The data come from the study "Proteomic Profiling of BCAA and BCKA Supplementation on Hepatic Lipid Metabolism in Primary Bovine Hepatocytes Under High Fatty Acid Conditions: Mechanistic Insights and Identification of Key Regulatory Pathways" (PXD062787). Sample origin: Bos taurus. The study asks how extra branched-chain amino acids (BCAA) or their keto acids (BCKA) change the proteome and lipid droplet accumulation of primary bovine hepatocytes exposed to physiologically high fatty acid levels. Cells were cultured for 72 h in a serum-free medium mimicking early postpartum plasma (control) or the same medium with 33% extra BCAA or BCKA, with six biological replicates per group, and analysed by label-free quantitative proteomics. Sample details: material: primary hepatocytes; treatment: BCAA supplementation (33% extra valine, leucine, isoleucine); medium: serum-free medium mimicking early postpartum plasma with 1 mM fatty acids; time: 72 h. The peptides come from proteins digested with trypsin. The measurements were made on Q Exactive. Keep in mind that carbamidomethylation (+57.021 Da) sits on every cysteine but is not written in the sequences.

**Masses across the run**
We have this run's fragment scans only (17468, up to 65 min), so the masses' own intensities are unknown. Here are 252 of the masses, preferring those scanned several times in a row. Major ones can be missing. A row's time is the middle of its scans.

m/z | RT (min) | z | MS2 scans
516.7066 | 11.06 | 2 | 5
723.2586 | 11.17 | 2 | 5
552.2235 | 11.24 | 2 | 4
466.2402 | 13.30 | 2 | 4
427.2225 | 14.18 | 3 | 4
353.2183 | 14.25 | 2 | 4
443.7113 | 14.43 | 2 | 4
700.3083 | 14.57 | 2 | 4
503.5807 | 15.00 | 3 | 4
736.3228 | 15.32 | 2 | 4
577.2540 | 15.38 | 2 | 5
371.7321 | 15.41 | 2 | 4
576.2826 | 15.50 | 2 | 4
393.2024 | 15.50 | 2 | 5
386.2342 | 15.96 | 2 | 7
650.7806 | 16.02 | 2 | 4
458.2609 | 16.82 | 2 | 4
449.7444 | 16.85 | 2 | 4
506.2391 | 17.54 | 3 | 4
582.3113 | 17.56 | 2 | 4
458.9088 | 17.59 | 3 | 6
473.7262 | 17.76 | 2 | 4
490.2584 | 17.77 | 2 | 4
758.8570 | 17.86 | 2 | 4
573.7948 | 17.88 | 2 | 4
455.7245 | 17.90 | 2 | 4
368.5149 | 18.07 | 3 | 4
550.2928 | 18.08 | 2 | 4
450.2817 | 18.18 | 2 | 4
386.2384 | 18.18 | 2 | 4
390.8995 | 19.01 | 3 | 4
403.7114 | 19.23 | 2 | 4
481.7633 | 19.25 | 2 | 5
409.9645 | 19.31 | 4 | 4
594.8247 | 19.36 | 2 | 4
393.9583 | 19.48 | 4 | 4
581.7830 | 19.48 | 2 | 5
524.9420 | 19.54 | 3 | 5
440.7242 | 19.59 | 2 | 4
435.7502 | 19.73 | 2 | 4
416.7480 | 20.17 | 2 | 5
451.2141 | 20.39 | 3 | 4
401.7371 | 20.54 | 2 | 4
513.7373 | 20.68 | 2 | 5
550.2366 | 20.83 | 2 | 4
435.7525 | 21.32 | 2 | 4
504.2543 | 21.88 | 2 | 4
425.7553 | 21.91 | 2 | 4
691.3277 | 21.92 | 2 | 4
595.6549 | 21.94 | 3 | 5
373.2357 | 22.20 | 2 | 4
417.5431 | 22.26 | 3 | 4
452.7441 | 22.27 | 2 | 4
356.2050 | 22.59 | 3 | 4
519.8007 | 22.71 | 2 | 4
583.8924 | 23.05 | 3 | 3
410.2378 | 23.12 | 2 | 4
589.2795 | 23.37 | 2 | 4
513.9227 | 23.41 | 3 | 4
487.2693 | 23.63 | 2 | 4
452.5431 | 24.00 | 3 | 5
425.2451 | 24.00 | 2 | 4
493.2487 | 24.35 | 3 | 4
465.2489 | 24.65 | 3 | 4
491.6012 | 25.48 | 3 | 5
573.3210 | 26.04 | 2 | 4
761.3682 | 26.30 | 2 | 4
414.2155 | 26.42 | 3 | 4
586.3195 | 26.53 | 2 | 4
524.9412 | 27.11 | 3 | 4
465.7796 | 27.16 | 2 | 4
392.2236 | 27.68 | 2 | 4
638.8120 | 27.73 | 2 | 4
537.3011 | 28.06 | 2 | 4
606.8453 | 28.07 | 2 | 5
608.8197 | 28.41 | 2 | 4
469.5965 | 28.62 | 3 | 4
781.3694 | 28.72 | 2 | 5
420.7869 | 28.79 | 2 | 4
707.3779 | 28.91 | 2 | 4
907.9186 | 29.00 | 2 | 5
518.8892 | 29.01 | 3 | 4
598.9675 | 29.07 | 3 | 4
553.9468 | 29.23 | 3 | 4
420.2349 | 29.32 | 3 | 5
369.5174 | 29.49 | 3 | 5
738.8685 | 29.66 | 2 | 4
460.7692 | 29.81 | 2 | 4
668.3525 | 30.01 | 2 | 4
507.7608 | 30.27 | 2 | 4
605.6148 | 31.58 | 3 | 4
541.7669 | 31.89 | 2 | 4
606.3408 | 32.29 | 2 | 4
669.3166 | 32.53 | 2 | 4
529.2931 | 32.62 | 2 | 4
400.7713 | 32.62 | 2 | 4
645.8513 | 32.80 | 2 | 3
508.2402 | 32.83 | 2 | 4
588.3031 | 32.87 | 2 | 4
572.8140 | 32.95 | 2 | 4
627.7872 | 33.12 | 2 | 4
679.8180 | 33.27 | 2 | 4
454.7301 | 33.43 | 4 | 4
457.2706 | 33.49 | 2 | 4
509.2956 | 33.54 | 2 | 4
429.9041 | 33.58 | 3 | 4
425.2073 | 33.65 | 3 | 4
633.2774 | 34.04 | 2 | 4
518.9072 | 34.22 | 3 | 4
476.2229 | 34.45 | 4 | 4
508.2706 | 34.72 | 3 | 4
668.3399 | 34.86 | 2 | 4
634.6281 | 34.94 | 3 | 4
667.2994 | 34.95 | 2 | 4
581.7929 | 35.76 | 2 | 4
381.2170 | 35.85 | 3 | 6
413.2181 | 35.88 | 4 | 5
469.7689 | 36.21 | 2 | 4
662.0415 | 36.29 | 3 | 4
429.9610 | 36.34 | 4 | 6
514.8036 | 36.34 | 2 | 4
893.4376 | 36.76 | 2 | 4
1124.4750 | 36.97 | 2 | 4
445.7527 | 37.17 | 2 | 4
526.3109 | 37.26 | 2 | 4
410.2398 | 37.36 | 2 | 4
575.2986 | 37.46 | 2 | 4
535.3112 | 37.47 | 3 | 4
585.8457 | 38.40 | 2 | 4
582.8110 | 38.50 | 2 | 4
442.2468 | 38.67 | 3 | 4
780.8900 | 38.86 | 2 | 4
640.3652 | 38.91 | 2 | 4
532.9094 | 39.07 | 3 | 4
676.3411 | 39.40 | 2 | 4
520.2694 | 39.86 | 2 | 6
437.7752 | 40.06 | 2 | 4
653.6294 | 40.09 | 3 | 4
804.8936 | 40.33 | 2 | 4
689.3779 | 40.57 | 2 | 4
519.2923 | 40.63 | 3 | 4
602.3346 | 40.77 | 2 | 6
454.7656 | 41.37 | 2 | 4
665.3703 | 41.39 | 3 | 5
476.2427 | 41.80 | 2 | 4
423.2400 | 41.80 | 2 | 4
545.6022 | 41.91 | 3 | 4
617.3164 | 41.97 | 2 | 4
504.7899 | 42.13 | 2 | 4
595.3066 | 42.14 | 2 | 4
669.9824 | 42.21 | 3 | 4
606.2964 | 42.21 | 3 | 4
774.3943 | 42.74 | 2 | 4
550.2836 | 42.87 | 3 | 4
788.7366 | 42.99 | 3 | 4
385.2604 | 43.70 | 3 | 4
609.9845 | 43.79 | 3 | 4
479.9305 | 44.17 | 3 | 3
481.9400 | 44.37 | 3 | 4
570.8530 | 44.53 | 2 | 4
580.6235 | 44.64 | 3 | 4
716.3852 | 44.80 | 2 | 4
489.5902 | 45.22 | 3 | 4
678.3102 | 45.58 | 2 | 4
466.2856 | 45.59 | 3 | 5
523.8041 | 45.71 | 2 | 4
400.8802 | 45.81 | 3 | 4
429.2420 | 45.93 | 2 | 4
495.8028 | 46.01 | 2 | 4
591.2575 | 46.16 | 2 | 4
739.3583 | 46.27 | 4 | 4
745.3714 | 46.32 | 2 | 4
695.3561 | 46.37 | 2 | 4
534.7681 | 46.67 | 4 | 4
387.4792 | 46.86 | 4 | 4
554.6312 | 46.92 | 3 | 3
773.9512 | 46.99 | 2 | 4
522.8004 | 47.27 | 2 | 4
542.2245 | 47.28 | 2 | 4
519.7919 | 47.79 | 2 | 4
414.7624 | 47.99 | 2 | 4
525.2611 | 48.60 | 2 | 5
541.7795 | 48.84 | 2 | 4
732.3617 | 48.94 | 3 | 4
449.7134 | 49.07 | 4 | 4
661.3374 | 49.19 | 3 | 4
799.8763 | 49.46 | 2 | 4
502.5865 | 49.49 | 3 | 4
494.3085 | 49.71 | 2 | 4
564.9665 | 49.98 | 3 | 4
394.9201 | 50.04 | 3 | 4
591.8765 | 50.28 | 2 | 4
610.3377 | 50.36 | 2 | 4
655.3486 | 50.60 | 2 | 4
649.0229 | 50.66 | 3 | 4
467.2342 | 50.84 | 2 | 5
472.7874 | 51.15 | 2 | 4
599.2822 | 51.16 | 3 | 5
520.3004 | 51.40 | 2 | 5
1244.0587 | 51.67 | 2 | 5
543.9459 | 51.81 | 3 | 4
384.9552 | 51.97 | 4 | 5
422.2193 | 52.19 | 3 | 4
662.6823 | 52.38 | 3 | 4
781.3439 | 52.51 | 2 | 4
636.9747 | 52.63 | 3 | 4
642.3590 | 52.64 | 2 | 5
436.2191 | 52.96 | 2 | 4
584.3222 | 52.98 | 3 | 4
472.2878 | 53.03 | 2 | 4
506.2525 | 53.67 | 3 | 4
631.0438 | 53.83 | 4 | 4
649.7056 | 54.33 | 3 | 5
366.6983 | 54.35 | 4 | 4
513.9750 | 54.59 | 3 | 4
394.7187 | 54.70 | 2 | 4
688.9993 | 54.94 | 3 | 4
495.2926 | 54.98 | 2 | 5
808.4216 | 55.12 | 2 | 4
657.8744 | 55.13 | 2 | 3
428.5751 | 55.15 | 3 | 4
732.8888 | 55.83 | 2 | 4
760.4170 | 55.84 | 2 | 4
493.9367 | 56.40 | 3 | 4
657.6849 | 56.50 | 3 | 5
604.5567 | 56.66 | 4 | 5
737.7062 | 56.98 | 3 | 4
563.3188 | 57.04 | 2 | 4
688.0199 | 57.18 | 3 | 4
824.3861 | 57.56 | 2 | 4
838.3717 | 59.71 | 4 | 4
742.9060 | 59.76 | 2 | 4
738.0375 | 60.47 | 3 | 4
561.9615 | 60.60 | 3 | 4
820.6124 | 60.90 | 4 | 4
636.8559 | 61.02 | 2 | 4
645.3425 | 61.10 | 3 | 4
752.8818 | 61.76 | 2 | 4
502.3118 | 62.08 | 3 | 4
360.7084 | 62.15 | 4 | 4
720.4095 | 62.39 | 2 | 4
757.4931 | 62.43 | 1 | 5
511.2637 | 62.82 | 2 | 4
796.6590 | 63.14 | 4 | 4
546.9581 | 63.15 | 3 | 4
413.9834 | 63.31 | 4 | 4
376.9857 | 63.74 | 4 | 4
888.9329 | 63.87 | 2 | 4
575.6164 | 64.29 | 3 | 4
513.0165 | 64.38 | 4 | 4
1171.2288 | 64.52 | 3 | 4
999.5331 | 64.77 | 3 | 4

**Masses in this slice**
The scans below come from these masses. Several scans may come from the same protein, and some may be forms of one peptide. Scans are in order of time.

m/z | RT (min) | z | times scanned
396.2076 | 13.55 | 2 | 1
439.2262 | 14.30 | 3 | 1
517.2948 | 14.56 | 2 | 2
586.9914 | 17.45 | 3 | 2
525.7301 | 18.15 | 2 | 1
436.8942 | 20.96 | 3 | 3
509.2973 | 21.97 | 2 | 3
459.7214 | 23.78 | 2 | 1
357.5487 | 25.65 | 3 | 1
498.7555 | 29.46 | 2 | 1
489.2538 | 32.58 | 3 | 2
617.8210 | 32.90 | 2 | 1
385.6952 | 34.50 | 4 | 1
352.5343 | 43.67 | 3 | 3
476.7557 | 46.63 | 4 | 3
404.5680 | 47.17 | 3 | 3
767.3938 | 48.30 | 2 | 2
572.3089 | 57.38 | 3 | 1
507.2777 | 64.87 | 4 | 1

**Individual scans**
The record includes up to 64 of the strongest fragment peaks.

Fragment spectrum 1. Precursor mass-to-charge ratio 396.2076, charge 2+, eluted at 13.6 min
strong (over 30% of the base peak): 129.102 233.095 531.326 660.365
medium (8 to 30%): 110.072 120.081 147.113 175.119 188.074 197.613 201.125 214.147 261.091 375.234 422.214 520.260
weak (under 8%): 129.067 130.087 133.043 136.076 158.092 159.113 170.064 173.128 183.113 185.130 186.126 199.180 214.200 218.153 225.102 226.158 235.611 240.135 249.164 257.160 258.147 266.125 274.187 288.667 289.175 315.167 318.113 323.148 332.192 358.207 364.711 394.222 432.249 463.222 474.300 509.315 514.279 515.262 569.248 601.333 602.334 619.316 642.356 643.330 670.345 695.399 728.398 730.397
Labelled peaks:
  175.12 y1
  274.19 y2
  375.23 y3
  474.30 y4
  531.33 y5
  660.37 y6
  261.09 b2
  318.11 b3
  158.09 y1-NH3
  257.16 y2-NH3
  358.21 y3-NH3
  642.36 y6-H2O
  643.33 y6-NH3
  233.10 a2
  173.13 internal VT-CO
  183.11 internal VT-H2O
  201.13 internal VT
  240.14 internal GVT-H2O
  258.15 internal GVT
Sequences that fit: {"MEGVTVR": "near certain"}
Source protein: Glycine amidinotransferase, mitochondrial (GATM, Q2HJ74)

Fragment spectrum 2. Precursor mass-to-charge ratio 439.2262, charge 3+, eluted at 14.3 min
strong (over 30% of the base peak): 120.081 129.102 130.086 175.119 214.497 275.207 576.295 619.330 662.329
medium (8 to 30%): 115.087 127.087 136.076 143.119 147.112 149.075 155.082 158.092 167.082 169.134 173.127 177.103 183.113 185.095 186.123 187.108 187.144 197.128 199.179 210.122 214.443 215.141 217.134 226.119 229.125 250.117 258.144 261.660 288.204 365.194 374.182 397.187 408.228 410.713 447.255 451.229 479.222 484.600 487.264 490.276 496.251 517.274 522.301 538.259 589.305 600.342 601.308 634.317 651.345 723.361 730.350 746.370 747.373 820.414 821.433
Labelled peaks:
  147.11 y1
  275.21 y2
  447.26 y4
  576.30 y5
  723.36 y6
  820.41 y7
  410.71 y7++
  517.27 y9++
  155.08 b2
  397.19 b4
  496.25 b5
  129.10 y1-H2O
  130.09 y1-NH3
  187.11 y3-NH3++
  479.22 b5-NH3
  127.09 a2
  120.08 imm(F)
Sequences that fit: {"GPQNVPFEGDKK": "near certain"}
Source protein: 6-phosphogluconate dehydrogenase, decarboxylating (PGD, A0A3S5ZPM3)

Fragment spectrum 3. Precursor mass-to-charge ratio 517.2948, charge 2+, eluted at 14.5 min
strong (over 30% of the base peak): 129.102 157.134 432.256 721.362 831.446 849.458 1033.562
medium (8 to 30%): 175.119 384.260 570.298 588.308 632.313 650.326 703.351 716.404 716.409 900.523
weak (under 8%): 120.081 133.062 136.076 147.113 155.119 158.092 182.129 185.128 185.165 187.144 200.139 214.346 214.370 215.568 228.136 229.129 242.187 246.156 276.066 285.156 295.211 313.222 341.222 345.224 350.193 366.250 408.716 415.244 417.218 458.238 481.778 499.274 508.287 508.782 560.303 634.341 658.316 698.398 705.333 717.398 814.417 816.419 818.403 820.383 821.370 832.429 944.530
Labelled peaks:
  147.11 y1
  721.36 y8
  200.14 b2
  313.22 b3
  408.72 b9++
  129.10 y1-H2O
  182.13 b2-H2O
  295.21 b3-H2O
  499.27 b5-H2O
  508.29 precursor-H2O++
  508.78 precursor-NH3++
Sequences that fit: {"KALM(+15.99)GGGGKAK": "very likely"}
Source protein: Nuclear receptor corepressor 2 (NCOR2, A0A3Q1MCC9)

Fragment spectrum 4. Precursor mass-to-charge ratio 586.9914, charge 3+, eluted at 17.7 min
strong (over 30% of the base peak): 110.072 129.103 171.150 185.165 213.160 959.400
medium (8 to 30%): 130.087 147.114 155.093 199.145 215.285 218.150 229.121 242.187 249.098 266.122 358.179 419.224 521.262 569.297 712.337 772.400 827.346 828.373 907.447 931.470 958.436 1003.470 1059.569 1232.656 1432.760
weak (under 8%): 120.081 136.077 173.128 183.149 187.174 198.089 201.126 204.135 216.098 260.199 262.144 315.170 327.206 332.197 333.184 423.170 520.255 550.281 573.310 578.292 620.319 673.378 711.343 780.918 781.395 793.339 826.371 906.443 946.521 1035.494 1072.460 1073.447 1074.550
Labelled peaks:
  147.11 y1
  218.15 y2
  946.52 y8
  573.31 y10++
  1232.66 y11
  673.38 y12++
  1432.76 y13
  780.92 y14++
  199.15 b2
  327.21 b3
  129.10 y1-H2O
  130.09 y1-NH3
  201.13 y2-NH3
  772.40 y14-NH3++
  171.15 a2
Sequences that fit: {"VVQSISAQQEKETIAK": "near certain"}
Source protein: ATP synthase peripheral stalk subunit b, mitochondrial (ATP5PB, P13619)

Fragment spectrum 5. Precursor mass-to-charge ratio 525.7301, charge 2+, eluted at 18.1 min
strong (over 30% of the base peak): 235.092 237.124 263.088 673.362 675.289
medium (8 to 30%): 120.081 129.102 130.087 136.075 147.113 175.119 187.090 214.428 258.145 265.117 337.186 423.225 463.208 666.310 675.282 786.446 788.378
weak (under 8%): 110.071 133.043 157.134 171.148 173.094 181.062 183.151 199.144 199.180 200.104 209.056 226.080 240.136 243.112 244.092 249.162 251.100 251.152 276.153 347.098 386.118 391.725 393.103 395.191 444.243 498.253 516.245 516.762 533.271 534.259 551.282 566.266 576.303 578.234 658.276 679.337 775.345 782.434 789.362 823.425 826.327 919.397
Labelled peaks:
  175.12 y1
  463.21 y3
  578.23 y4
  675.29 y5
  788.38 y6
  263.09 b2
  235.09 a2
  133.04 imm(C(cam))
Sequences that fit: {"MMIPDCQR": "near certain"}
Source protein: Tubulin-specific chaperone A (TBCA, P48427)

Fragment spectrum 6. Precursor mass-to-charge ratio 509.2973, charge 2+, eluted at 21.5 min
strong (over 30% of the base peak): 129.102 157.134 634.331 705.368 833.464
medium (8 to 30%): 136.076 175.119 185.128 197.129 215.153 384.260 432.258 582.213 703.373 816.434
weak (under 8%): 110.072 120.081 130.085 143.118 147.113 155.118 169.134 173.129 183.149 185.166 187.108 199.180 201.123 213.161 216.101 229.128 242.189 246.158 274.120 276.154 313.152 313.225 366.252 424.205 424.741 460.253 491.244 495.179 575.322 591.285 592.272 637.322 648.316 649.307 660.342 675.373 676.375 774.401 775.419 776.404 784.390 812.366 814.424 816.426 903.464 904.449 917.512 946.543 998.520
Relative to scan 3, this peptide measures about 16.00 Da lighter. Shared peaks include scan 3's b3 and y1. Moved by the same mass: scan 3's y8 to 705.37.
Labelled peaks:
  147.11 y1
  705.37 y8
  313.23 b3
  129.10 y1-H2O
  130.09 y1-NH3
  201.12 y2-NH3
Sequences that fit: {"KALMGGGGKAK": "toss-up"}
Source protein: Nuclear receptor corepressor 2 (NCOR2, A0A3Q1MCC9), if the peptide is right

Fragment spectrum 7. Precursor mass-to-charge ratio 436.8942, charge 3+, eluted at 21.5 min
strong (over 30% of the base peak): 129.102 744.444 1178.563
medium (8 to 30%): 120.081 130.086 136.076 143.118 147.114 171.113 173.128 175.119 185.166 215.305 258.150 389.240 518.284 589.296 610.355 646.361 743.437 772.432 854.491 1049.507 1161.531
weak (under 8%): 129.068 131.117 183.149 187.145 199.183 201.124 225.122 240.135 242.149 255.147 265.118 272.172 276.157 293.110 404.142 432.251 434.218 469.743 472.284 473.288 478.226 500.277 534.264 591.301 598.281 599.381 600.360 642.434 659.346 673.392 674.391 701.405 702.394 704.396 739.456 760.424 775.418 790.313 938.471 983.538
Labelled peaks:
  147.11 y1
  276.16 y2
  389.24 y3
  518.28 y4
  775.42 y6
  938.47 y7
  469.74 y7++
  242.15 b2
  534.26 b4
  129.10 y1-H2O
  130.09 y1-NH3
  258.15 y2-H2O
  500.28 y4-H2O
  1049.51 y8-H2O
  1178.56 y9-NH3
  589.30 y9-H2O++
  225.12 b2-NH3
  136.08 imm(Y)
Sequences that fit: {"IQEYEKELEK": "near certain"}
Source protein: ATP synthase peripheral stalk subunit d, mitochondrial (ATP5PD, P13620)

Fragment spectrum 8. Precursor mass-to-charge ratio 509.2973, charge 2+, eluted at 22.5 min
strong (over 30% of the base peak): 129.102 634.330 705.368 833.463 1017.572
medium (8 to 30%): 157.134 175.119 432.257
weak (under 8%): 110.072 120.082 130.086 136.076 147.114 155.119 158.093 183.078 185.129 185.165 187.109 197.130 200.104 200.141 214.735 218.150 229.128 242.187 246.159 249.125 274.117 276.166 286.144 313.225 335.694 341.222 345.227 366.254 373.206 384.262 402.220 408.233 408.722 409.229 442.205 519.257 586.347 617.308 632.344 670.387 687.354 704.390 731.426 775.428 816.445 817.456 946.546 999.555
Compared with scan 3, this peptide measures about 16.00 Da lighter. Shared peaks include scan 3's b2, b3 and y1. Shifted by that mass: scan 3's y8 to 705.37.
Labelled peaks:
  147.11 y1
  218.15 y2
  705.37 y8
  200.14 b2
  313.23 b3
  129.10 y1-H2O
  130.09 y1-NH3
Sequences that fit: {"KALMGGGGKAK": "very likely"}
Source protein: Nuclear receptor corepressor 2 (NCOR2, A0A3Q1MCC9)

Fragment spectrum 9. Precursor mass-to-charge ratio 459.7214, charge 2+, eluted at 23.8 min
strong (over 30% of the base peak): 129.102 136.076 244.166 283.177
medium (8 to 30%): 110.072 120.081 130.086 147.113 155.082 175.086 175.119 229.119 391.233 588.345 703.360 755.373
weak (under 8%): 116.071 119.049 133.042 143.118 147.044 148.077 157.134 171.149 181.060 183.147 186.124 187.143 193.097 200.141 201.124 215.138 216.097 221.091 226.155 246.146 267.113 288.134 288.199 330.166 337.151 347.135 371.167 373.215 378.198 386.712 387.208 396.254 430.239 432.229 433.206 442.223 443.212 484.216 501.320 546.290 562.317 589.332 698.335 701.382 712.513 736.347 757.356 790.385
Labelled peaks:
  147.11 y1
  244.17 y2
  391.23 y3
  755.37 y7
  221.09 b2
  129.10 y1-H2O
  130.09 y1-NH3
  226.16 y2-H2O
  347.14 b4-H2O
  193.10 a2
  120.08 imm(F)
  136.08 imm(Y)
Sequences that fit: {"YGGSYFPK": "very likely"}
Source protein: Glycine amidinotransferase, mitochondrial (GATM, Q2HJ74)

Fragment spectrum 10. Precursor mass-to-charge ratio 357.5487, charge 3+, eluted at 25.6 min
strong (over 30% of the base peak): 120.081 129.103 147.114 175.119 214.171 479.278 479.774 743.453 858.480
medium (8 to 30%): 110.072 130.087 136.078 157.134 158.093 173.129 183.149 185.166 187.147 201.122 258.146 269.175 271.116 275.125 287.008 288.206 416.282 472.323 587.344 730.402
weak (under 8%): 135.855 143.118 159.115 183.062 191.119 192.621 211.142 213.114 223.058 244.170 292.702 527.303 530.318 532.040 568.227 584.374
Labelled peaks:
  175.12 y1
  288.21 y2
  472.32 y4
  743.45 y6
  858.48 y7
  479.28 y8++
  158.09 y1-NH3
  185.17 a2
Sequences that fit: {"LVDRDALLR": "near certain"}
Source protein: Cysteine--tRNA ligase, cytoplasmic (CARS1, A0AAF6DLF4)

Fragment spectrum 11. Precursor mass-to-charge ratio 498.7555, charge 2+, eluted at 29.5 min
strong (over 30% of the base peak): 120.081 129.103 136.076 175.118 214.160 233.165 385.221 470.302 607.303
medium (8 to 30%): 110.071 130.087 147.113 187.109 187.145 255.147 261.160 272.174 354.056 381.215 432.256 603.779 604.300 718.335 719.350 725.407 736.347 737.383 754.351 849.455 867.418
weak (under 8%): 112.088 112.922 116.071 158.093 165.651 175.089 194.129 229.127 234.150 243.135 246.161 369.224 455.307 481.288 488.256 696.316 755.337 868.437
Labelled peaks:
  147.11 y1
  381.22 y3
  607.30 y5
  736.35 y6
  261.16 b2
  129.10 y1-H2O
  130.09 y1-NH3
  718.34 y6-H2O
  233.17 a2
  120.08 imm(F)
Sequences that fit: {"FLEPEFSK": "very likely"}
Source protein: Discoidin, CUB and LCCL domain-containing protein 2 (DCBLD2, A0AAA9TU53)

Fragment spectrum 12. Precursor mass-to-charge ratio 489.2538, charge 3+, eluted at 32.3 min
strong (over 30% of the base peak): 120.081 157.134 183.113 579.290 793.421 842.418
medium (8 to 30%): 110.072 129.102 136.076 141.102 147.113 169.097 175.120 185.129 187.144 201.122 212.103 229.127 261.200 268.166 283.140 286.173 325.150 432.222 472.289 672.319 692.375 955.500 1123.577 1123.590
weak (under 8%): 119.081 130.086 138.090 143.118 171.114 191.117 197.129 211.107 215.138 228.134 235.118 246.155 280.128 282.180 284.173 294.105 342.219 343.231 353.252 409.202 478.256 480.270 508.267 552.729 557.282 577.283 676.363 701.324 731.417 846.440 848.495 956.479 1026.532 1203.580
Labelled peaks:
  147.11 y1
  284.17 y2
  557.28 y4
  672.32 y5
  842.42 y7
  955.50 y8
  478.26 y8++
  1026.53 y9
  1123.59 y10
  129.10 y1-H2O
  130.09 y1-NH3
  211.11 b2-H2O
  325.15 b3-H2O
  201.12 a2
  282.18 internal PAL
  283.14 internal NPA
  110.07 imm(H)
Sequences that fit: {"EVNPALGIDCLHK": "near certain"}
Source protein: T-complex protein 1 subunit epsilon (CCT5, F1MWD3)
Apparently also in the isolation window: AITIFQER (2+, m/z 489.27): y1 175.12, b2 185.13, b3 286.17, y3 432.22, y4 579.29, y5 692.38, y6 793.42

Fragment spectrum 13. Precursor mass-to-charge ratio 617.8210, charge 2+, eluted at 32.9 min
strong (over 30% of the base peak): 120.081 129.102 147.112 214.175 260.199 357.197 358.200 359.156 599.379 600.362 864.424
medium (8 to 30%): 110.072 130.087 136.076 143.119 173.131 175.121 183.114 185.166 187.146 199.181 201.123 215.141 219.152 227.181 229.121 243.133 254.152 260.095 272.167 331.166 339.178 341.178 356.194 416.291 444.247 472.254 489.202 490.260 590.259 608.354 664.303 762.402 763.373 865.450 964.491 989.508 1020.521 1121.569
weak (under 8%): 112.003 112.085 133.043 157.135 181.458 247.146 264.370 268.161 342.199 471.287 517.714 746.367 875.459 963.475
Labelled peaks:
  147.11 y1
  260.20 y2
  664.30 y5
  763.37 y6
  864.42 y7
  963.48 y8
  1121.57 y10
  201.12 b2
  272.17 b3
  129.10 y1-H2O
  130.09 y1-NH3
  183.11 b2-H2O
  254.15 b3-H2O
  173.13 a2
  133.04 imm(C(cam))
Sequences that fit: {"LSAVTVCDELK": "near certain"}
Source protein: Leucine--tRNA ligase, cytoplasmic (LARS1, A6QLR2)

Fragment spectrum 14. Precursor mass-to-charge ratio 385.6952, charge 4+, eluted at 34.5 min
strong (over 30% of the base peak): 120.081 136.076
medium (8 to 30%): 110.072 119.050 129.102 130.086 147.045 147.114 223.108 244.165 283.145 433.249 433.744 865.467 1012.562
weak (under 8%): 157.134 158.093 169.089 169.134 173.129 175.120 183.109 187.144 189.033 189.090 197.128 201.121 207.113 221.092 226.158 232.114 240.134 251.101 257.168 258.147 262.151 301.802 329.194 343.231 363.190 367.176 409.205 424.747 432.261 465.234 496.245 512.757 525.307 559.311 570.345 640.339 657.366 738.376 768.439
Against scan 9, the neutral mass is about 621.32 Da heavier. Shared peaks include that scan's b2 and y1. Shifted by that mass: scan 9's y3 to 1012.56 (y8 here).
Labelled peaks:
  147.11 y1
  525.31 y4
  640.34 y5
  768.44 y6
  433.25 y7++
  1012.56 y8
  221.09 b2
  129.10 y1-H2O
  130.09 y1-NH3
  258.15 y2-NH3
  223.11 internal SY-CO
  226.16 internal PK
  251.10 internal SY
  110.07 imm(H)
  120.08 imm(F)
  136.08 imm(Y)
Sequences that fit: {"YGGSYFPKDHLQK": "near certain"}
Source protein: Glycine amidinotransferase, mitochondrial (GATM, Q2HJ74)

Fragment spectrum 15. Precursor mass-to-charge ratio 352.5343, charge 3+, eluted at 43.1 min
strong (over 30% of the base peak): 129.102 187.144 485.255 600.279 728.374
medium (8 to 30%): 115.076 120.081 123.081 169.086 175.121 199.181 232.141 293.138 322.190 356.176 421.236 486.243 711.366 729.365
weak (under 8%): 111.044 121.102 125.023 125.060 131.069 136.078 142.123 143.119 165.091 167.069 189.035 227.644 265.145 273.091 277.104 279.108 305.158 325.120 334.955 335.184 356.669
Labelled peaks:
  175.12 y1
  322.19 y2
  485.26 y3
  600.28 y4
  728.37 y5
  421.24 y6++
  305.16 y2-NH3
  356.18 y5-NH3++
  187.14 a2
  120.08 imm(F)
  136.08 imm(Y)
Sequences that fit: {"TIIKDYFR": "near certain"}
Source protein: Glycine amidinotransferase, mitochondrial (GATM, Q2HJ74)

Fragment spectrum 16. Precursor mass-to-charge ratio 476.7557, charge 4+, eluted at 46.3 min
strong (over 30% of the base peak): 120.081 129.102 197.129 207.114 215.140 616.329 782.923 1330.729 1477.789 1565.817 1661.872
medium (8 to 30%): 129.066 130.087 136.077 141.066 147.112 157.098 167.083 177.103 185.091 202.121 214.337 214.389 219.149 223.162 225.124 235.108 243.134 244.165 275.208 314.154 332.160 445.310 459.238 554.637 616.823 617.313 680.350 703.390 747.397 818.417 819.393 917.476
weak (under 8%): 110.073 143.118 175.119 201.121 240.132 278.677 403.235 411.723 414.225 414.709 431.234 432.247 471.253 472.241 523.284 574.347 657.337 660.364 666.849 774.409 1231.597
Labelled peaks:
  147.11 y1
  275.21 y2
  445.31 y4
  223.16 y4++
  574.35 y5
  703.39 y6
  818.42 y7
  917.48 y8
  616.33 y11++
  1330.73 y12
  1477.79 y13
  782.92 y14++
  1661.87 y15
  554.64 y15+++
  243.13 b2
  129.10 y1-H2O
  130.09 y1-NH3
  278.68 y5-H2O++
  774.41 y14-NH3++
  225.12 b2-H2O
  215.14 a2
  157.10 internal VG
  167.08 internal PS-H2O
  185.09 internal PS
  207.11 internal SF-CO
  235.11 internal SF
  332.16 internal PSF
  472.24 internal EKVD
  120.08 imm(F)
Sequences that fit: {"ELPSFVGEKVDEEGLKK": "near certain"}
Source protein: Protein S100-A2 (S100A2, P10462)

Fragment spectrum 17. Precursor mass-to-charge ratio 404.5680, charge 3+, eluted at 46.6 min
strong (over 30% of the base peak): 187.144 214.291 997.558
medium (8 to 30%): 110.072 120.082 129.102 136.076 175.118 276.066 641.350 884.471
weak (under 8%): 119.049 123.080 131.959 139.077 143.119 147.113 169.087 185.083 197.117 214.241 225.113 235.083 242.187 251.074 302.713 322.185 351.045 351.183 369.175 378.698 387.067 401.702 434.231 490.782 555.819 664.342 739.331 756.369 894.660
Compared with scan 15, this peptide measures about 156.10 Da heavier. Recurring here: scan 15's y1. Moved by the same mass: scan 15's y3 to 641.35 (y4 here), y4 to 756.37 (y5 here), y5 to 884.47 (y6 here).
Labelled peaks:
  175.12 y1
  641.35 y4
  756.37 y5
  378.70 y5++
  884.47 y6
  997.56 y7
  555.82 y8++
  434.23 y6-NH3++
  187.14 a2
  242.19 internal IK
  120.08 imm(F)
  136.08 imm(Y)
Sequences that fit: {"TIIKDYFRR": "near certain"}
Source protein: Glycine amidinotransferase, mitochondrial (GATM, Q2HJ74)

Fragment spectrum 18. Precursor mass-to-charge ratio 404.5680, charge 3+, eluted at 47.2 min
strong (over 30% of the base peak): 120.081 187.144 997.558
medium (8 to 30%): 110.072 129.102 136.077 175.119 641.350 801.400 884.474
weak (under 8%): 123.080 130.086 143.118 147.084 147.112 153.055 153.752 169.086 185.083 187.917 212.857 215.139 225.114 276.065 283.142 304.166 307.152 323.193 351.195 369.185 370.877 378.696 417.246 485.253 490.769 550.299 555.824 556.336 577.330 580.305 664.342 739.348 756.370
The same precursor as scan 17. Shared peaks include scan 17's y1, y4, y5++, y6, y7 and y8++.
Labelled peaks:
  175.12 y1
  641.35 y4
  378.70 y5++
  884.47 y6
  997.56 y7
  555.82 y8++
  215.14 b2
  739.35 y5-NH3
  490.77 y7-NH3++
  187.14 a2
  120.08 imm(F)
  136.08 imm(Y)
Sequences that fit: {"TIIKDYFRR": "near certain"}
Source protein: Glycine amidinotransferase, mitochondrial (GATM, Q2HJ74)

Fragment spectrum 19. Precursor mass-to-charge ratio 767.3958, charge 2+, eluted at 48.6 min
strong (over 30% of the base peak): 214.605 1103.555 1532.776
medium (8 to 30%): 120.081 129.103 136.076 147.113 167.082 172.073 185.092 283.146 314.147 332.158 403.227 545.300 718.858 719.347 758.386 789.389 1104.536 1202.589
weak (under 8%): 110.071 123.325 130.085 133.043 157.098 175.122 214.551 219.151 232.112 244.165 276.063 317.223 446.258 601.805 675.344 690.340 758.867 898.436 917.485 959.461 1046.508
Labelled peaks:
  147.11 y1
  317.22 y3
  446.26 y4
  690.34 y6
  789.39 y7
  917.49 y8
  1103.56 y10
  601.81 y11++
  675.34 y12++
  718.86 y13++
  185.09 b2
  332.16 b3
  959.46 b9
  129.10 y1-H2O
  130.09 y1-NH3
  167.08 b2-H2O
  314.15 b3-H2O
  157.10 a2
  758.39 precursor-H2O++
  758.87 precursor-NH3++
  120.08 imm(F)
Sequences that fit: {"PSFVGEKVDEEGLK": "near certain"}
Source protein: Protein S100-A2 (S100A2, P10462)

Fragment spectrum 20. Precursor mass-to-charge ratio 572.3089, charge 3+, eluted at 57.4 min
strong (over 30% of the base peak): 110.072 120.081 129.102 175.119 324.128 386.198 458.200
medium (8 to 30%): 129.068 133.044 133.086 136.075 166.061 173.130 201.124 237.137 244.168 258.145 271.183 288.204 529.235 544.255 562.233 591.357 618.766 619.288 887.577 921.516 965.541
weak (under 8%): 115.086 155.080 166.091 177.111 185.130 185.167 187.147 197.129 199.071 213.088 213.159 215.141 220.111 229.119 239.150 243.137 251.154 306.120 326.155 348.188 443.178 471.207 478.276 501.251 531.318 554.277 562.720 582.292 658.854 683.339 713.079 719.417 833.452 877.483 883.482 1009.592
Labelled peaks:
  348.19 y3
  582.29 y5
  683.34 y6
  237.14 b2
  478.28 b5
  591.36 b6
  719.42 b7
  129.10 y1-H2O
  554.28 y10-NH3++
  110.07 imm(H)
  120.08 imm(F)
Sequences that fit: {"VHGLALQIAETSFSNK": "very likely"}
Source protein: Monofunctional C1-tetrahydrofolate synthase, mitochondrial (MTHFD1L, Q0VCR7)

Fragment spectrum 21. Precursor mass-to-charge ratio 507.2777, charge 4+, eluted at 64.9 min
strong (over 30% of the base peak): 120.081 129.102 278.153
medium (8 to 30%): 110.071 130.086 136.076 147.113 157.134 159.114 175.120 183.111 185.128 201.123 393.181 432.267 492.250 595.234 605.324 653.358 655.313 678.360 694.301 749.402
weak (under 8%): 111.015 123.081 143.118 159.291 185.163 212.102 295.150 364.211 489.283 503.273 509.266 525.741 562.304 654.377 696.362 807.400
Labelled peaks:
  147.11 y1
  278.15 y2
  393.18 y3
  492.25 y4
  605.32 y5
  185.13 b2
  129.10 y1-H2O
  130.09 y1-NH3
  157.13 a2
  110.07 imm(H)
Sequences that fit: {"IAIEHLDKISDSVLVDMK": "very likely"}
Source protein: T-complex protein 1 subunit epsilon (CCT5, F1MWD3)

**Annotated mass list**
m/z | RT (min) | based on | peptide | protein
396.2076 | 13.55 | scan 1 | MEGVTVR | GATM
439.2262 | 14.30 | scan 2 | GPQNVPFEGDKK | PGD
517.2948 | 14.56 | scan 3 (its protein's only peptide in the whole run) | KALM(+15.99)GGGGKAK | NCOR2 (rests on one peptide)
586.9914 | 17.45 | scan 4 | VVQSISAQQEKETIAK | ATP5PB
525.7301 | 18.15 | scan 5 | MMIPDCQR | TBCA
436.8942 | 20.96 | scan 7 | IQEYEKELEK | ATP5PD
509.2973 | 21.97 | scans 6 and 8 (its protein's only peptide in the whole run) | KALMGGGGKAK | NCOR2 (rests on one peptide)
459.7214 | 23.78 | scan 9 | YGGSYFPK | GATM
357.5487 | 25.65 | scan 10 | LVDRDALLR | CARS1
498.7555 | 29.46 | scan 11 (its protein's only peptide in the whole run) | FLEPEFSK | DCBLD2 (rests on one peptide)
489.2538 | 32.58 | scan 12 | EVNPALGIDCLHK | CCT5
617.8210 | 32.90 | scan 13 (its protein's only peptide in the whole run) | LSAVTVCDELK | LARS1 (rests on one peptide)
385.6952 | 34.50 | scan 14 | YGGSYFPKDHLQK | GATM
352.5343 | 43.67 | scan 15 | TIIKDYFR | GATM
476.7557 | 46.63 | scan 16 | ELPSFVGEKVDEEGLKK | S100A2
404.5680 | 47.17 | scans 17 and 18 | TIIKDYFRR | GATM
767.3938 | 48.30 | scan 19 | PSFVGEKVDEEGLK | S100A2
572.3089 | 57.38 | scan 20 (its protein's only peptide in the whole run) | VHGLALQIAETSFSNK | MTHFD1L (rests on one peptide)
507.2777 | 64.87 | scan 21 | IAIEHLDKISDSVLVDMK | CCT5

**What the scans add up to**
- Scans 1, 9, 14, 15, 17 and 18: 5 peptides of Glycine amidinotransferase, mitochondrial (GATM, Q2HJ74). These scans cover residues 110-122, 136-142 and 198-206 of its 423 residues.
- Scans 12 and 21: 2 peptides of T-complex protein 1 subunit epsilon (CCT5, F1MWD3). These scans cover residues 143-160 and 484-496 of its 541 residues.
- Scans 16 and 19: 2 peptides of Protein S100-A2 (S100A2, P10462). These scans cover residues 41-57 of its 97 residues.